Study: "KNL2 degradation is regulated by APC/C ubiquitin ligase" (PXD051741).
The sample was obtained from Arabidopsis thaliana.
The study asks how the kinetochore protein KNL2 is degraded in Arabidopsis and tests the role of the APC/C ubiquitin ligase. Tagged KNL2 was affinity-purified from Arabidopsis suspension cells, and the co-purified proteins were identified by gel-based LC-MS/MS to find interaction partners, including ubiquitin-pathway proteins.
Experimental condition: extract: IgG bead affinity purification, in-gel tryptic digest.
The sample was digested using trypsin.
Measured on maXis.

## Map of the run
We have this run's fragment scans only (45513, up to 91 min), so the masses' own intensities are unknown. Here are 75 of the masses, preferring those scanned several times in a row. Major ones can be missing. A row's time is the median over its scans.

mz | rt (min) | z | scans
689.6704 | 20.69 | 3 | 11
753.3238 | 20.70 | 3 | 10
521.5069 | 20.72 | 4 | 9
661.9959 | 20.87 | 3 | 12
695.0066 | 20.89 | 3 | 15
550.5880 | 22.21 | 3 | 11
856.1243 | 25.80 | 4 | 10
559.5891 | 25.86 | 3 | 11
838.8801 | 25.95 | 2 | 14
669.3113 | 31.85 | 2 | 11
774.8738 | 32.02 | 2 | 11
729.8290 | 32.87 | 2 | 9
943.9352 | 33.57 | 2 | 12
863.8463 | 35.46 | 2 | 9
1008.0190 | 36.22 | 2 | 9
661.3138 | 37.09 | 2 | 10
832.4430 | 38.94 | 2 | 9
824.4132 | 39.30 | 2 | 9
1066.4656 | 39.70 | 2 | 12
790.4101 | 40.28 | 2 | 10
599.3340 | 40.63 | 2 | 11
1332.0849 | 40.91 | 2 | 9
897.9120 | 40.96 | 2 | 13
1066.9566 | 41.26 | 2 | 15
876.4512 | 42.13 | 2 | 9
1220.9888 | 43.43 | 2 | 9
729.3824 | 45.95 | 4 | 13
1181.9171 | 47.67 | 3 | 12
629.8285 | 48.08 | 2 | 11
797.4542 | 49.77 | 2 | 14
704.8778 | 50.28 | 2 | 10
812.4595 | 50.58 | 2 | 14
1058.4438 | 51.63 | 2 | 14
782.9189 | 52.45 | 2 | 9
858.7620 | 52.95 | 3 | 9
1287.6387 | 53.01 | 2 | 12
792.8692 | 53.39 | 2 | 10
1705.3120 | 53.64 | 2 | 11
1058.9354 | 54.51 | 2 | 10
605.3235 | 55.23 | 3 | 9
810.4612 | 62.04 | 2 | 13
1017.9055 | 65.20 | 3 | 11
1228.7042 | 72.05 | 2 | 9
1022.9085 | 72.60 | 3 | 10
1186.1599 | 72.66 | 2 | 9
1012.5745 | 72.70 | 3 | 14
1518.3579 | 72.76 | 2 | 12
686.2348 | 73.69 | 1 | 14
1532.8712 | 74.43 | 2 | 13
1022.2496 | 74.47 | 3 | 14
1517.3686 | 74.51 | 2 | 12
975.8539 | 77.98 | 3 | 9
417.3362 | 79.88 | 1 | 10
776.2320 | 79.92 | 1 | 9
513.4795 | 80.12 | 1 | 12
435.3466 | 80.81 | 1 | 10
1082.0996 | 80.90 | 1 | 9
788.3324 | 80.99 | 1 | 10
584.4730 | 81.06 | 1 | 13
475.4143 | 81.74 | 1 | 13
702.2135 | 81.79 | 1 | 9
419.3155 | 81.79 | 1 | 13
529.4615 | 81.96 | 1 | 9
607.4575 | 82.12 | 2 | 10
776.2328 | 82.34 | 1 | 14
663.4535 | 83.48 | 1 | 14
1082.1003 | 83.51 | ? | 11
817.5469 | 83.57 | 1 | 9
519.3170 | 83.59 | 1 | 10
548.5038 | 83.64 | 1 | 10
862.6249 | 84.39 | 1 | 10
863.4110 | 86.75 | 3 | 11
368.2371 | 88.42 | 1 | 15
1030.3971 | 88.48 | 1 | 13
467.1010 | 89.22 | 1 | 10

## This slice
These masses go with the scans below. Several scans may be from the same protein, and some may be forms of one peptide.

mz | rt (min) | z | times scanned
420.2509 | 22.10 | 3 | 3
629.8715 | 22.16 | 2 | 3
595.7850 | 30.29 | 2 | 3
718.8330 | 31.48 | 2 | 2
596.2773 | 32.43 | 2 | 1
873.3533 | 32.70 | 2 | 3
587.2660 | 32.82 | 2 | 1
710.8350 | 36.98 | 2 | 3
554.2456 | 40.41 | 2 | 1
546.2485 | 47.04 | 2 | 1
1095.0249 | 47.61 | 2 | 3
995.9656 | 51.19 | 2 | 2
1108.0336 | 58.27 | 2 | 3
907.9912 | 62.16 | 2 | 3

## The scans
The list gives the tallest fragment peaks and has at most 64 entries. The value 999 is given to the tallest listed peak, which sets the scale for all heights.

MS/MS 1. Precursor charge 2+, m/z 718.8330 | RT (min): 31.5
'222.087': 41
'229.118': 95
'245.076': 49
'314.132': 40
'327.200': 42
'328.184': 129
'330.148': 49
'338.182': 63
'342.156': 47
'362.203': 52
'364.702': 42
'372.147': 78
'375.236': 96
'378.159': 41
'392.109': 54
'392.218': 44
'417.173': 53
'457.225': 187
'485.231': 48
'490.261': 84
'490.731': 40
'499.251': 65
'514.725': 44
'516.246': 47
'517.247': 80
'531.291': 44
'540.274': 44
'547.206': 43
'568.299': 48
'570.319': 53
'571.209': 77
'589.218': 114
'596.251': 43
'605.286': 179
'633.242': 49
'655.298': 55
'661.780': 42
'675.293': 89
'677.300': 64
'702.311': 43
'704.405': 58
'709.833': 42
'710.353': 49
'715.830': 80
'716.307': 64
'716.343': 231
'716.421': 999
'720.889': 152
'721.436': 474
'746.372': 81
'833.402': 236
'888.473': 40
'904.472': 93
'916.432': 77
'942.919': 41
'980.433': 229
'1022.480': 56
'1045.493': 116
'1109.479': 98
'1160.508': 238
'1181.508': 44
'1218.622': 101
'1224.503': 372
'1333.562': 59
Suggested sequence: IVDEM(+15.99)LDDDTVR
Probability correct: 0.99
Annotated peaks: 328.18 -> b3 | 375.24 -> y3 | 392.11 -> int. DEM(+15.99) | 457.23 -> b4 | 490.26 -> y4 | 490.73 -> y8^2 | 605.29 -> y5 | 702.31 -> y6-H2O | 709.83 -> p-H2O^2 | 833.40 -> y7 | 916.43 -> y8-CH4SO | 980.43 -> y8 | 1109.48 -> y9 | 1160.51 -> y10-CH4SO | 1224.50 -> y10

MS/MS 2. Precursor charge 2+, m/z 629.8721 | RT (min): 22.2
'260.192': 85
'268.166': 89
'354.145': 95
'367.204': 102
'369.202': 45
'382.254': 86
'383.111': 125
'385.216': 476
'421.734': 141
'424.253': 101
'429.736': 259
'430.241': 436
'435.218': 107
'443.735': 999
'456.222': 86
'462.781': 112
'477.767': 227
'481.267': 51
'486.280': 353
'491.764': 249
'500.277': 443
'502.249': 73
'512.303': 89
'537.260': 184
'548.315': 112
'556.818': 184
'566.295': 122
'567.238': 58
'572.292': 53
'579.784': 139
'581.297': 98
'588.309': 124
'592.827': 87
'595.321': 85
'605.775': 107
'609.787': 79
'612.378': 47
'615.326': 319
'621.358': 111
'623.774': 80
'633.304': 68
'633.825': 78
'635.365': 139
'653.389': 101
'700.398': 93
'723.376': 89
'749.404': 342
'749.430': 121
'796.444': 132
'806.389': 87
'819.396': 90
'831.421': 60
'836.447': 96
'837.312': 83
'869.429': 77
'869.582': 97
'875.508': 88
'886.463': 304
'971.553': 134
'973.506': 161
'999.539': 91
Suggested sequence: RLDLHNHILK
Probability correct: 0.95
Annotated peaks: 367.20 -> b3-H2O | 385.22 -> b3 | 435.22 -> b7-NH3^2 | 443.74 -> b7^2 | 491.76 -> b8-NH3^2 | 500.28 -> b8^2 | 502.25 -> int. LHNH | 556.82 -> b9^2 | 621.36 -> p-NH3^2 | 635.37 -> b5 | 749.40 -> b6 | 869.43 -> b7-NH3 | 886.46 -> b7 | 971.55 -> a8 | 999.54 -> b8

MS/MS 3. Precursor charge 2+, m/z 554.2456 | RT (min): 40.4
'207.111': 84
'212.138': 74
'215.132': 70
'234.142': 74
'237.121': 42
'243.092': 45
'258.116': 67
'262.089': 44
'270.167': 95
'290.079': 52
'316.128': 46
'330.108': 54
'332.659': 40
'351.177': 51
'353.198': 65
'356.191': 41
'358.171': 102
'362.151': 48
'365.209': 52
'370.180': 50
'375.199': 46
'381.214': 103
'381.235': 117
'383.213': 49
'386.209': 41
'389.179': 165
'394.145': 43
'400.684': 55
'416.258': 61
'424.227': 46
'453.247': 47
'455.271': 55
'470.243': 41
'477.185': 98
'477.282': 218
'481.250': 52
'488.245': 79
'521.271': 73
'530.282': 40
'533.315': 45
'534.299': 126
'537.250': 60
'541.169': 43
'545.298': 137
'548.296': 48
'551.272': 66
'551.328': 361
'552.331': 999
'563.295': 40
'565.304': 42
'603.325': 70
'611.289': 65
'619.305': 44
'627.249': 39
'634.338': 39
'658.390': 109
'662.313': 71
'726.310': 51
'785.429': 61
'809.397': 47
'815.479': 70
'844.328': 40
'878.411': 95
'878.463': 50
Suggested sequence: SFFDMM(+15.99)VSK
Probability correct: 0.50
Other possibilities: SFFDM(+15.99)MVSK (confidence 0.40)
The site of the modification is ambiguous.
Annotated peaks (best match): 207.11 -> a2 | 234.14 -> y2 | 611.29 -> y5 | 726.31 -> y6

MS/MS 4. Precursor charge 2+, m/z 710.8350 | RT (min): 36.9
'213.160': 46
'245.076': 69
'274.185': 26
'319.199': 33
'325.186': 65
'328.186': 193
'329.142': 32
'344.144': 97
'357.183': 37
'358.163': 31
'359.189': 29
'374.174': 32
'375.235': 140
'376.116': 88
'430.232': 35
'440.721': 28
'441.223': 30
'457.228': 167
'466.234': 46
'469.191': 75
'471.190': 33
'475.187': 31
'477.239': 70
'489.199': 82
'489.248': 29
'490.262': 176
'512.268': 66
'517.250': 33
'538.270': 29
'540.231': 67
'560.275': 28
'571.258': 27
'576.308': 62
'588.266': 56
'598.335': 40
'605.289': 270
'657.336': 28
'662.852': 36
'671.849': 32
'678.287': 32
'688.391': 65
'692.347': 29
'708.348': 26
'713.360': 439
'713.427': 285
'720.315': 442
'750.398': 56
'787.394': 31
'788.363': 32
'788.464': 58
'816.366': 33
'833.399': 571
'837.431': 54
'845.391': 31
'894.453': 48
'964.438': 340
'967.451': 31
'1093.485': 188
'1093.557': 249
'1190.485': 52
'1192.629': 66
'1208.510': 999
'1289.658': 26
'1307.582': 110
Relative to scan 1, the neutral mass is about 16.00 Da lighter. Shared peaks include scan 1's b3, b4, y3, y4, y5 and y7. Shifted by that mass: scan 1's y8 to 964.44, y9 to 1093.49, y10 to 1208.51.
Suggested sequence: IVDEMLDDDTVR
Probability correct: 0.99
Annotated peaks: 213.16 -> b2 | 245.08 -> int. DE | 274.19 -> y2 | 328.19 -> b3 | 344.14 -> int. VDE | 374.17 -> int. EML | 375.24 -> y3 | 376.12 -> int. DEM | 457.23 -> b4 | 475.19 -> int. VDEM | 489.20 -> int. DEML | 490.26 -> y4 | 560.28 -> a5 | 588.27 -> b5 | 605.29 -> y5 | 720.32 -> y6 | 833.40 -> y7 | 964.44 -> y8 | 1093.49 -> y9 | 1190.49 -> y10-H2O | 1208.51 -> y10 | 1307.58 -> y11

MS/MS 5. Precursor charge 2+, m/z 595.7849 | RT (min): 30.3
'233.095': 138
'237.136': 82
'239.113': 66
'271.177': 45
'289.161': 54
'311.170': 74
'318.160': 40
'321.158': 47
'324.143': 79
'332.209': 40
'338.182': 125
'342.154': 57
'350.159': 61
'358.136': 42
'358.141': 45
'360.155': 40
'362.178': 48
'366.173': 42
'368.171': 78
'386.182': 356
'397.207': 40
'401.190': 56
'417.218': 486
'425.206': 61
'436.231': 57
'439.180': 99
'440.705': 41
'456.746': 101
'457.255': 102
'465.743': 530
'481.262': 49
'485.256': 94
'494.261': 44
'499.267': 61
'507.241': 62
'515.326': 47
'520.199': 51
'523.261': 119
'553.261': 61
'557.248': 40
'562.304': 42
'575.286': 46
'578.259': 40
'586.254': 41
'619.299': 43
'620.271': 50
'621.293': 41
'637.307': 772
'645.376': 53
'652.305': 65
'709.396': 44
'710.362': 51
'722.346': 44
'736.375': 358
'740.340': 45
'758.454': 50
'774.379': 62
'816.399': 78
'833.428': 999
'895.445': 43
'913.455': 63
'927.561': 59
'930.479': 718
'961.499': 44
Suggested sequence: MEPPVNSFNR
Probability correct: 0.99
Annotated peaks: 233.10 -> a2 | 289.16 -> y2 | 311.17 -> int. PVN | 358.14 -> b3 | 417.22 -> y7^2 | 436.23 -> y3 | 465.74 -> y8^2 | 523.26 -> y4 | 619.30 -> y5-H2O | 637.31 -> y5 | 736.38 -> y6 | 816.40 -> y7-NH3 | 833.43 -> y7 | 913.46 -> y8-NH3 | 930.48 -> y8

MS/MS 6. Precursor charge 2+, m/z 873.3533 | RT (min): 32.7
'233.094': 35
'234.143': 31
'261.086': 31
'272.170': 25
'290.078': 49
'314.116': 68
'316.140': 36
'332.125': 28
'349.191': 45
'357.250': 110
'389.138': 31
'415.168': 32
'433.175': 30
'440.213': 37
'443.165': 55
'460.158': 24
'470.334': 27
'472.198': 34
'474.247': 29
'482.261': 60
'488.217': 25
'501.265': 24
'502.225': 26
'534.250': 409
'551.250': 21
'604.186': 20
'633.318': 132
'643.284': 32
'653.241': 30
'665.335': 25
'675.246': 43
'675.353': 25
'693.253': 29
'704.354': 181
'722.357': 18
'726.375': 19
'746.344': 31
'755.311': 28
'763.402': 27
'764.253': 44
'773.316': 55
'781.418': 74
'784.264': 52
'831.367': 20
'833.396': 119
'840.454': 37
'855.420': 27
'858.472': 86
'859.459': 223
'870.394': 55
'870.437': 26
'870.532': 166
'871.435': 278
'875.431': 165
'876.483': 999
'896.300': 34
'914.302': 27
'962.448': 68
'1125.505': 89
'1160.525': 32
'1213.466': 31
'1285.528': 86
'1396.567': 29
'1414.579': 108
Suggested sequence: EAMEC(+57.02)YEEAVGENSK
Probability correct: 0.99
Annotated peaks: 234.14 -> y2 | 314.12 -> b3-H2O | 332.13 -> b3 | 443.17 -> b4-H2O | 534.25 -> y5 | 633.32 -> y6 | 704.35 -> y7 | 773.32 -> y13^2 | 784.26 -> b6 | 833.40 -> y8 | 962.45 -> y9 | 1125.51 -> y10 | 1285.53 -> y11 | 1396.57 -> y12-H2O | 1414.58 -> y12

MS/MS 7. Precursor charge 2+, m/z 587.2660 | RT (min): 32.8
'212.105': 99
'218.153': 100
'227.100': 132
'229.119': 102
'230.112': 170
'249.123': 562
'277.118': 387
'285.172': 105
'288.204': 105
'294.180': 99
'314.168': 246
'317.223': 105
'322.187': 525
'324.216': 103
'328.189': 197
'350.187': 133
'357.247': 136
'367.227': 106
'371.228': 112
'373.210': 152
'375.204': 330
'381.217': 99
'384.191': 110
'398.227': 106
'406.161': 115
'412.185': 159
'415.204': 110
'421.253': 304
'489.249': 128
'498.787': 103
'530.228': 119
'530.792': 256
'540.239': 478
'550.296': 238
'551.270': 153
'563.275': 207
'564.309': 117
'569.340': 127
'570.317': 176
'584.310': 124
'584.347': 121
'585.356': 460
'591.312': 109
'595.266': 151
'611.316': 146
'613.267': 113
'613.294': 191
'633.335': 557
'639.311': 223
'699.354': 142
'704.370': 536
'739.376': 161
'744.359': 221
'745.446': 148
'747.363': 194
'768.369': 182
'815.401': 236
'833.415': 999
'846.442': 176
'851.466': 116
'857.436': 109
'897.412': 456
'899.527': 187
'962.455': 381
Suggested sequence: FEEAM(+15.99)EVFR
Probability correct: 0.99
Annotated peaks: 249.12 -> a2 | 277.12 -> b2 | 322.19 -> y2 | 406.16 -> b3 | 421.25 -> y3 | 550.30 -> y4 | 633.34 -> y5-CH4SO | 704.37 -> y6-CH4SO | 768.37 -> y6 | 833.42 -> y7-CH4SO | 897.41 -> y7 | 962.46 -> y8-CH4SO

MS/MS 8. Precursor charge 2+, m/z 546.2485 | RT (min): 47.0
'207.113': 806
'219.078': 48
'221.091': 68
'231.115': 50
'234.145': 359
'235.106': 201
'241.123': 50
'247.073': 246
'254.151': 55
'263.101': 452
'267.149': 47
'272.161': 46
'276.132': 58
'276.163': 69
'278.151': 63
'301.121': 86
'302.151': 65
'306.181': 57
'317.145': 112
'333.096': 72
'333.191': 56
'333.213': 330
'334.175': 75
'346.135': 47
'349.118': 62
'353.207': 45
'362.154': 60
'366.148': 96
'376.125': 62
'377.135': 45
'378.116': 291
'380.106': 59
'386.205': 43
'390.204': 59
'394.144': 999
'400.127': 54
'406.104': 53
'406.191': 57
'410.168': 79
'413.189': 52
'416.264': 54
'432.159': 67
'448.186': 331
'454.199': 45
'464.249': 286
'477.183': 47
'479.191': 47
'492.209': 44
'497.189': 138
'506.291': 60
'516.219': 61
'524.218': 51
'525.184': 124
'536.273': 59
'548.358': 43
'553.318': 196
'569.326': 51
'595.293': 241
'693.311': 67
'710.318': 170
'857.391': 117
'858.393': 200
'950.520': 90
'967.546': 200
Suggested sequence: SFFDMMVSK
Probability correct: 0.99
Annotated peaks: 207.11 -> a2 | 234.15 -> y2 | 235.11 -> b2 | 333.21 -> y3 | 362.15 -> int. MMV | 378.12 -> int. DMM | 394.14 -> int. FDM | 410.17 -> int. FFD | 464.25 -> y4 | 477.18 -> int. DMMV | 479.19 -> b4-H2O | 525.18 -> int. FDMM | 595.29 -> y5 | 710.32 -> y6 | 857.39 -> y7

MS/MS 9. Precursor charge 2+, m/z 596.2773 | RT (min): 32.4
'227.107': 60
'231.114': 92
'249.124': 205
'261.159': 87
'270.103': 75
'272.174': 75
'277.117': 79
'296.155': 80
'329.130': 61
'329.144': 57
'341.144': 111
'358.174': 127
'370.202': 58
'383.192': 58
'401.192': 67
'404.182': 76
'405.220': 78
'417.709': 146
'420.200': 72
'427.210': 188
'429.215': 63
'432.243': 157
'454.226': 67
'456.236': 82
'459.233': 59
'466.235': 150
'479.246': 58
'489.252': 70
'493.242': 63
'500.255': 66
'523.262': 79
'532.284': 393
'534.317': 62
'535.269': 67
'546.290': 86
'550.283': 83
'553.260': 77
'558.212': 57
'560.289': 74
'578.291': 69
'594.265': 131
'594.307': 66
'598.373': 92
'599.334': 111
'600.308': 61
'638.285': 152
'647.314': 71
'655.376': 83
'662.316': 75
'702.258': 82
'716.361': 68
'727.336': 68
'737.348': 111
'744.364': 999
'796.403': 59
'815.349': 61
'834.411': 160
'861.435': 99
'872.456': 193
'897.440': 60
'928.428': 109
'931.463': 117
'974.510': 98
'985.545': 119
Against scan 5, this peptide measures about 0.98 Da heavier. Recurring here: that scan's y4. Moved by the same mass, divided by the ion's charge: that scan's y5 to 638.29, y7 to 834.41, y7^2 to 417.71, y8 to 931.46, y8^2 to 466.24.
Suggested sequence: MEPPVN(+0.98)SFNR
Probability correct: 0.80
Annotated peaks: 417.71 -> y7^2 | 466.24 -> y8^2 | 523.26 -> y4 | 638.29 -> y5 | 834.41 -> y7 | 931.46 -> y8

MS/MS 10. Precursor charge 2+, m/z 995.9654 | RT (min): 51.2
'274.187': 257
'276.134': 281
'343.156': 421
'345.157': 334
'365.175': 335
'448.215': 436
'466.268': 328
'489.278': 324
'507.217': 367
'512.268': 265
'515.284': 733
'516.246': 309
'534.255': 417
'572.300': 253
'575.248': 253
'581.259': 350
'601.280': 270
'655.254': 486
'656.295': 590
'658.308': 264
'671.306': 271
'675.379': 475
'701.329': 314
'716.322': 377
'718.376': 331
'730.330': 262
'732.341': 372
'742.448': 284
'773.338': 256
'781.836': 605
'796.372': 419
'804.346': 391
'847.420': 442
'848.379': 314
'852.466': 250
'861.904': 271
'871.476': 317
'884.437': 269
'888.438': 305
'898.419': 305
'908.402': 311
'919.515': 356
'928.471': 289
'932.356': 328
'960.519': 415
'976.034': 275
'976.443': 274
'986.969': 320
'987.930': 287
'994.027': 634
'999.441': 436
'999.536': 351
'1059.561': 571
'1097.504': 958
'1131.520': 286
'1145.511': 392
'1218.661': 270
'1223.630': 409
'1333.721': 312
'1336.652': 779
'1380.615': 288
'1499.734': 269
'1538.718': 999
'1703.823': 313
Suggested sequence: MSAMAYNYVLEALSENGK
Probability correct: 0.90
Annotated peaks: 516.25 -> y5-H2O | 534.26 -> y5 | 655.25 -> b6 | 718.38 -> y7 | 847.42 -> y8 | 932.36 -> b8 | 960.52 -> y9 | 986.97 -> p-H2O^2 | 1059.56 -> y10 | 1336.65 -> y12 | 1499.73 -> y13

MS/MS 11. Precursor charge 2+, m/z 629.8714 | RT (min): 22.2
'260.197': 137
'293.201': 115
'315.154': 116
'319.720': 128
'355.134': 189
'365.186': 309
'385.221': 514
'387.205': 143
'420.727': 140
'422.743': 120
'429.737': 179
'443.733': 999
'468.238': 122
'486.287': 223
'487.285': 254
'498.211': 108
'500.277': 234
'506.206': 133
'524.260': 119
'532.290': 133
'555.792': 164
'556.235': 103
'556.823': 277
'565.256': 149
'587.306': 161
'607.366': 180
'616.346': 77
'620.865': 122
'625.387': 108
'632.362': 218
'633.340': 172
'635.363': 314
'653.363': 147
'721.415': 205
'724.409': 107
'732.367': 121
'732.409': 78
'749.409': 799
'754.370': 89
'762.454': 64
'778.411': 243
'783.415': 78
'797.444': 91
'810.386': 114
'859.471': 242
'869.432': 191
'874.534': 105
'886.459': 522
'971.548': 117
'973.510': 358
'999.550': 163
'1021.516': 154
The same precursor as scan 2 and at about the same time. Recurring here: that scan's b3, b5, b6, b7, b7^2, b8, b8^2 and b9^2.
Suggested sequence: RLDLHNHILK
Probability correct: 0.98
Annotated peaks: 260.20 -> y2 | 385.22 -> b3 | 443.73 -> b7^2 | 500.28 -> b8^2 | 556.82 -> b9^2 | 607.37 -> y5-NH3 | 620.87 -> p-H2O^2 | 635.36 -> b5 | 721.42 -> a6 | 732.37 -> b6-NH3 | 749.41 -> b6 | 869.43 -> b7-NH3 | 874.53 -> y7 | 886.46 -> b7 | 971.55 -> y8-H2O | 999.55 -> b8

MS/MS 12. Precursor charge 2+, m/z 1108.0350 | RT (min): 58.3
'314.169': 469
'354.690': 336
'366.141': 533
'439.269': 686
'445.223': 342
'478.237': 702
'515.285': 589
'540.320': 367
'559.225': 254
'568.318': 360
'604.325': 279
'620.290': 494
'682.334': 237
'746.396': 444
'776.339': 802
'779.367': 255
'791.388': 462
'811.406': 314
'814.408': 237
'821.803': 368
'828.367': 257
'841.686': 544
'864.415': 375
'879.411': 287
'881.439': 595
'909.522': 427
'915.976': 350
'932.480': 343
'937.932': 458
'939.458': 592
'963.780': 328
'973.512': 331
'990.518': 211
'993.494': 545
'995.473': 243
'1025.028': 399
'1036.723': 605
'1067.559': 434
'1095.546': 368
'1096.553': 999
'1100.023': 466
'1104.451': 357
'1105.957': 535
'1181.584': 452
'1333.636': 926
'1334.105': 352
Suggested sequence: (+26.02)-LLWENEAGGVEEADVVEMAK
Probability correct: 0.40
Annotated peaks: 314.17 -> int. DVV | 439.27 -> b3 | 478.24 -> y4 | 540.32 -> a4 | 568.32 -> b4 | 791.39 -> y7 | 811.41 -> b6 | 864.42 -> b7-H2O | 939.46 -> b8 | 1067.56 -> a10 | 1095.55 -> b10 | 1333.64 -> y13

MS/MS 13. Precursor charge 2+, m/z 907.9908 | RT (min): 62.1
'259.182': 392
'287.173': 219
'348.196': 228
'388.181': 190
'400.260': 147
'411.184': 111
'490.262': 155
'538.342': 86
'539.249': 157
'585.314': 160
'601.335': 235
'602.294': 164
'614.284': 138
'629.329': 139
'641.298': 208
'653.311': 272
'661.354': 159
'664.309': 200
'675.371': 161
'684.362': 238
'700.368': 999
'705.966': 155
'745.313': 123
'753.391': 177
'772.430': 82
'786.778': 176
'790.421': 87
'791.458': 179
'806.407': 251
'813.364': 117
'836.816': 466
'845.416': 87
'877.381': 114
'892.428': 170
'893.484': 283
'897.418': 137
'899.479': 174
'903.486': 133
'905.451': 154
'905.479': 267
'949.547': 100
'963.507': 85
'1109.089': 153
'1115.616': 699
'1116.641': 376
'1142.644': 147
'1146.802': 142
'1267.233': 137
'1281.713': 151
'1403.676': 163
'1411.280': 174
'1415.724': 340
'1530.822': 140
Suggested sequence: (+26.02)-LFIDNAPLNPSIATFR
Probability correct: 0.40
Annotated peaks: 259.18 -> a2 | 287.17 -> b2 | 400.26 -> b3 | 585.31 -> y11-NH3^2 | 601.34 -> a5 | 629.33 -> b5 | 700.37 -> b6 | 893.48 -> b8-NH3 | 899.48 -> p-NH3^2 | 905.48 -> y8 | 1115.62 -> y10 | 1415.72 -> y13

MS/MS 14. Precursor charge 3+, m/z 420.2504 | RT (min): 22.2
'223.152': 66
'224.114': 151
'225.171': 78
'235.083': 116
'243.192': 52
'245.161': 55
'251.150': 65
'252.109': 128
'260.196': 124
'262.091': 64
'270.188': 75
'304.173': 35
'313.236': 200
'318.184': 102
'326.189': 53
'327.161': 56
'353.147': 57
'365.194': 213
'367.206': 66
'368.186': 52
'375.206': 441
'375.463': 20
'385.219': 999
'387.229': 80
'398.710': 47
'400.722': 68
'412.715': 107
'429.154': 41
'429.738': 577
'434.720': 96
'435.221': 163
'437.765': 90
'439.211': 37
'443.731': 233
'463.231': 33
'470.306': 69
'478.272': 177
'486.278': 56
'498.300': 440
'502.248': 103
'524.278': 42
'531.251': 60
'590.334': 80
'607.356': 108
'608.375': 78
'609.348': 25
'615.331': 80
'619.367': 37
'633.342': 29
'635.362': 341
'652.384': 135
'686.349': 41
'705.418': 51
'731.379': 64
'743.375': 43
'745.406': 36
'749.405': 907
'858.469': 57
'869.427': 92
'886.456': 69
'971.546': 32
The same neutral mass as scan 2, in a different charge state and at about the same time. Shared peaks include scan 2's b3, b5, b6, b7 and b7^2.
Suggested sequence: RLDLHNHILK
Probability correct: 0.99
Annotated peaks: 224.11 -> int. HN-CO | 251.15 -> int. LH | 252.11 -> int. HN | 260.20 -> y2 | 270.19 -> b2 | 318.18 -> b5^2 | 365.19 -> int. LHN | 367.21 -> b3-H2O | 368.19 -> b3-NH3 | 375.21 -> b6^2 | 385.22 -> b3 | 435.22 -> b7-NH3^2 | 437.77 -> y7^2 | 443.73 -> b7^2 | 470.31 -> a4 | 478.27 -> int. NHIL | 486.28 -> y8-H2O^2 | 498.30 -> b4 | 502.25 -> int. LHNH | 607.36 -> y5-NH3 | 635.36 -> b5 | 749.41 -> b6 | 858.47 -> a7 | 869.43 -> b7-NH3 | 886.46 -> b7 | 971.55 -> y8-H2O

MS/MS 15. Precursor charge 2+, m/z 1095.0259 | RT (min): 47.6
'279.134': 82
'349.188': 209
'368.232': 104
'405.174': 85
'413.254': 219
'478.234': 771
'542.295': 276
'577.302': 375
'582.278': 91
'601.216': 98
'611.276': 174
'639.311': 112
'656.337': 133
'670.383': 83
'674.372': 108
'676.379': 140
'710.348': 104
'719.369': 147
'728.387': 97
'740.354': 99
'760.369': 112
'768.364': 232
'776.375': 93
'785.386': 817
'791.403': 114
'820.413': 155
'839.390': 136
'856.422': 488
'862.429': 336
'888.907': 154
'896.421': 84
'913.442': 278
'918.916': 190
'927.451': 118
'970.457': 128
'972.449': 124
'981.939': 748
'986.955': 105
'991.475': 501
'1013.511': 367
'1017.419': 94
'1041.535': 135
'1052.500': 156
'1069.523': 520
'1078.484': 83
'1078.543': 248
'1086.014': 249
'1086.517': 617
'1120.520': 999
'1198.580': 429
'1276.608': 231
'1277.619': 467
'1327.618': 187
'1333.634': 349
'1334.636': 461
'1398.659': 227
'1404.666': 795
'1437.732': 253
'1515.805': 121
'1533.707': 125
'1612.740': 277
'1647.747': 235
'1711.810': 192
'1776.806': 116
Suggested sequence: LLWENEAGGVEEADVVEMAK
Probability correct: 0.99
Annotated peaks: 349.19 -> y3 | 413.25 -> b3 | 478.23 -> y4 | 542.30 -> b4 | 577.30 -> y5 | 639.31 -> b5-NH3 | 656.34 -> b5 | 676.38 -> y6 | 768.36 -> b6-NH3 | 785.39 -> b6 | 791.40 -> y7 | 839.39 -> b7-NH3 | 856.42 -> b7 | 862.43 -> y8 | 888.91 -> y17^2 | 896.42 -> b8-NH3 | 913.44 -> b8 | 970.46 -> b9 | 981.94 -> y18^2 | 991.48 -> y9 | 1041.54 -> a10 | 1052.50 -> b10-NH3 | 1069.52 -> b10 | 1086.01 -> p-H2O^2 | 1086.52 -> p-NH3^2 | 1120.52 -> y10 | 1198.58 -> b11 | 1276.61 -> y12 | 1327.62 -> b12 | 1333.63 -> y13 | 1334.64 -> y13+i | 1398.66 -> b13 | 1404.67 -> y14 | 1533.71 -> y15 | 1612.74 -> b15 | 1647.75 -> y16 | 1711.81 -> b16 | 1776.81 -> y17

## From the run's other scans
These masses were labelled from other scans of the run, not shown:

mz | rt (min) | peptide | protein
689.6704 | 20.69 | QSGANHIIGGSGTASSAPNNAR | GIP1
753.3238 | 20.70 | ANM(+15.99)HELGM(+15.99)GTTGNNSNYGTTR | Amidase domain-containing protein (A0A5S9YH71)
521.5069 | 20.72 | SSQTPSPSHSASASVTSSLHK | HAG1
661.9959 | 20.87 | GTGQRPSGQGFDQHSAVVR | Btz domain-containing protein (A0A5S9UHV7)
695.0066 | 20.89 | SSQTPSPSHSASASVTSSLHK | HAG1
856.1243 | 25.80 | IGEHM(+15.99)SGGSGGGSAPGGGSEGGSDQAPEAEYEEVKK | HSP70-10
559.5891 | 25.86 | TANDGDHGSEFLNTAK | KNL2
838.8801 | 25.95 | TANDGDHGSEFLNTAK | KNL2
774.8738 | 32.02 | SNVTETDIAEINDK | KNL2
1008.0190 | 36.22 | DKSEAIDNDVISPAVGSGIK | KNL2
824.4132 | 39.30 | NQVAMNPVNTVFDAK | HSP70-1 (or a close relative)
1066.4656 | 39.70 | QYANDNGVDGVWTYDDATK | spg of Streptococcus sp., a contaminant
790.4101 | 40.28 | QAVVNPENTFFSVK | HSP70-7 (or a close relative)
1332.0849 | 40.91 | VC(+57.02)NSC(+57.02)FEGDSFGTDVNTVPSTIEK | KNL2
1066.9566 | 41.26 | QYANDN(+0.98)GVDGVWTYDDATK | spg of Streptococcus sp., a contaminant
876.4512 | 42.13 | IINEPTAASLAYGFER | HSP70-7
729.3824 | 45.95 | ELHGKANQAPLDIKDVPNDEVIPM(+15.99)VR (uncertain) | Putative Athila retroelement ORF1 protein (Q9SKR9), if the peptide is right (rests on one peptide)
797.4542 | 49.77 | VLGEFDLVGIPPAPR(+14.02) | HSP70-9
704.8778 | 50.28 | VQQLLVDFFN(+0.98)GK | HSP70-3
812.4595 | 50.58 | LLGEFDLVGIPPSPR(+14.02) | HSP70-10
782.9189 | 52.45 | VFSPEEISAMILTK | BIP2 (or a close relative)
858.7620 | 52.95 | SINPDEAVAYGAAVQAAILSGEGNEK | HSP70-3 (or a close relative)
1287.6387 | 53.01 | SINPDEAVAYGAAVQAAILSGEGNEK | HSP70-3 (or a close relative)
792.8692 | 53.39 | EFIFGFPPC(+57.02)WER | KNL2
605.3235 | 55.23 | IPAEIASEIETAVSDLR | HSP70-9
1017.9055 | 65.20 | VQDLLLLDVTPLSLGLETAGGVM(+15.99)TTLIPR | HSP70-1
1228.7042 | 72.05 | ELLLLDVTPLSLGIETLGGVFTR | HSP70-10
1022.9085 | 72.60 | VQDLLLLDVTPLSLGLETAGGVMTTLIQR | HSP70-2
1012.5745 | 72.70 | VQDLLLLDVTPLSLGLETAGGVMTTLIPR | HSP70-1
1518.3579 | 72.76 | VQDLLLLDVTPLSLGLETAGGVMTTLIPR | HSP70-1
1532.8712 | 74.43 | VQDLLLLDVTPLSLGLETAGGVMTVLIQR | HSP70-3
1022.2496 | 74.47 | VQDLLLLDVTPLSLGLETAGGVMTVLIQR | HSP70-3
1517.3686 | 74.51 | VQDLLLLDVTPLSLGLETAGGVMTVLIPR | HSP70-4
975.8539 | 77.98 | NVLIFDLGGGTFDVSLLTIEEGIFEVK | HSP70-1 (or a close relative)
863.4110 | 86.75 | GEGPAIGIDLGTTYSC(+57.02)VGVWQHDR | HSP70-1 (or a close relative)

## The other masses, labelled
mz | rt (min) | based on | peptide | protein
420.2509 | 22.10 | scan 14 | RLDLHNHILK | EMB1796
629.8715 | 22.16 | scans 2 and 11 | RLDLHNHILK | EMB1796
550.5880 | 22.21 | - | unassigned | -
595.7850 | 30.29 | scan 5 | MEPPVNSFNR | EMB1796
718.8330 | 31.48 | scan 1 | IVDEM(+15.99)LDDDTVR | EMB1796
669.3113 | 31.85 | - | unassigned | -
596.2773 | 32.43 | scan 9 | MEPPVN(+0.98)SFNR (uncertain) | EMB1796, if the peptide is right
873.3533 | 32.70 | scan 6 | EAMEC(+57.02)YEEAVGENSK | EMB1796
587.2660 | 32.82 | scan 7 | FEEAM(+15.99)EVFR | EMB1796
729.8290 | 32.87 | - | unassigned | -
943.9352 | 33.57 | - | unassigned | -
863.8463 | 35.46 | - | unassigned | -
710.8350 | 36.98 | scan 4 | IVDEMLDDDTVR | EMB1796
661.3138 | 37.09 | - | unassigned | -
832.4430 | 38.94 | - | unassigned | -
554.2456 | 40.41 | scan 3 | SFFDMM(+15.99)VSK (site uncertain) | EMB1796
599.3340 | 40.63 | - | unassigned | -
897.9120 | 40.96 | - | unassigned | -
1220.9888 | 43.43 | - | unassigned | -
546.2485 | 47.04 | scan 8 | SFFDMMVSK | EMB1796
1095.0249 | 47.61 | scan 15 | LLWENEAGGVEEADVVEMAK | EMB1796
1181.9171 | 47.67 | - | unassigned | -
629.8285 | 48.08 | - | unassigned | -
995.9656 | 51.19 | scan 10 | MSAMAYNYVLEALSENGK | EMB1796
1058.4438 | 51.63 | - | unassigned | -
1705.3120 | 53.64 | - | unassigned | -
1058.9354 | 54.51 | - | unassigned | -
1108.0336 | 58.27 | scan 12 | (+26.02)-LLWENEAGGVEEADVVEMAK (only a guess) | EMB1796, if the peptide is right
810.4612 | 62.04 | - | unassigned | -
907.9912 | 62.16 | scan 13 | (+26.02)-LFIDNAPLNPSIATFR (only a guess) | EMB1796, if the peptide is right
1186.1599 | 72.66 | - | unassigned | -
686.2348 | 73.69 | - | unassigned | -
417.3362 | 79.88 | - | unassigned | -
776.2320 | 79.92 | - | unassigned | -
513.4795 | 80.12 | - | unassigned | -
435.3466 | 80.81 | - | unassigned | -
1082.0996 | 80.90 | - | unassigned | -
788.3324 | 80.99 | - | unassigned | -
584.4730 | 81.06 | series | likely a PEG-type polymer or detergent, in a series with steps of C2H4O | -
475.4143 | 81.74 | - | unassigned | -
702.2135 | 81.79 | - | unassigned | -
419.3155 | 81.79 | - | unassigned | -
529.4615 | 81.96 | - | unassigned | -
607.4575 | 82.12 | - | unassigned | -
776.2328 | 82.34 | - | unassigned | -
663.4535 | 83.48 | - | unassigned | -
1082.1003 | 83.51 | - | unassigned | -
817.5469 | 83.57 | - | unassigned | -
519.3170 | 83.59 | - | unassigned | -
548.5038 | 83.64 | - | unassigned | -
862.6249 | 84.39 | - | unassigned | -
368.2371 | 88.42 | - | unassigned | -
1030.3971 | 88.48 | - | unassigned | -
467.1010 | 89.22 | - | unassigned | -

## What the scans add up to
- Scans 1, 2, 3, 4, 5, 6, 7, 8, 10, 11, 14 and 15: 8 peptides of Pentatricopeptide repeat-containing protein At3g49240, mitochondrial (EMB1796, Q9M3A8). These scans cover residues 55-64, 95-104, 291-305, 308-325, 366-374, 476-484, 511-522 and 595-614 of its 629 residues. Scans 9, 12 and 13 may belong here too.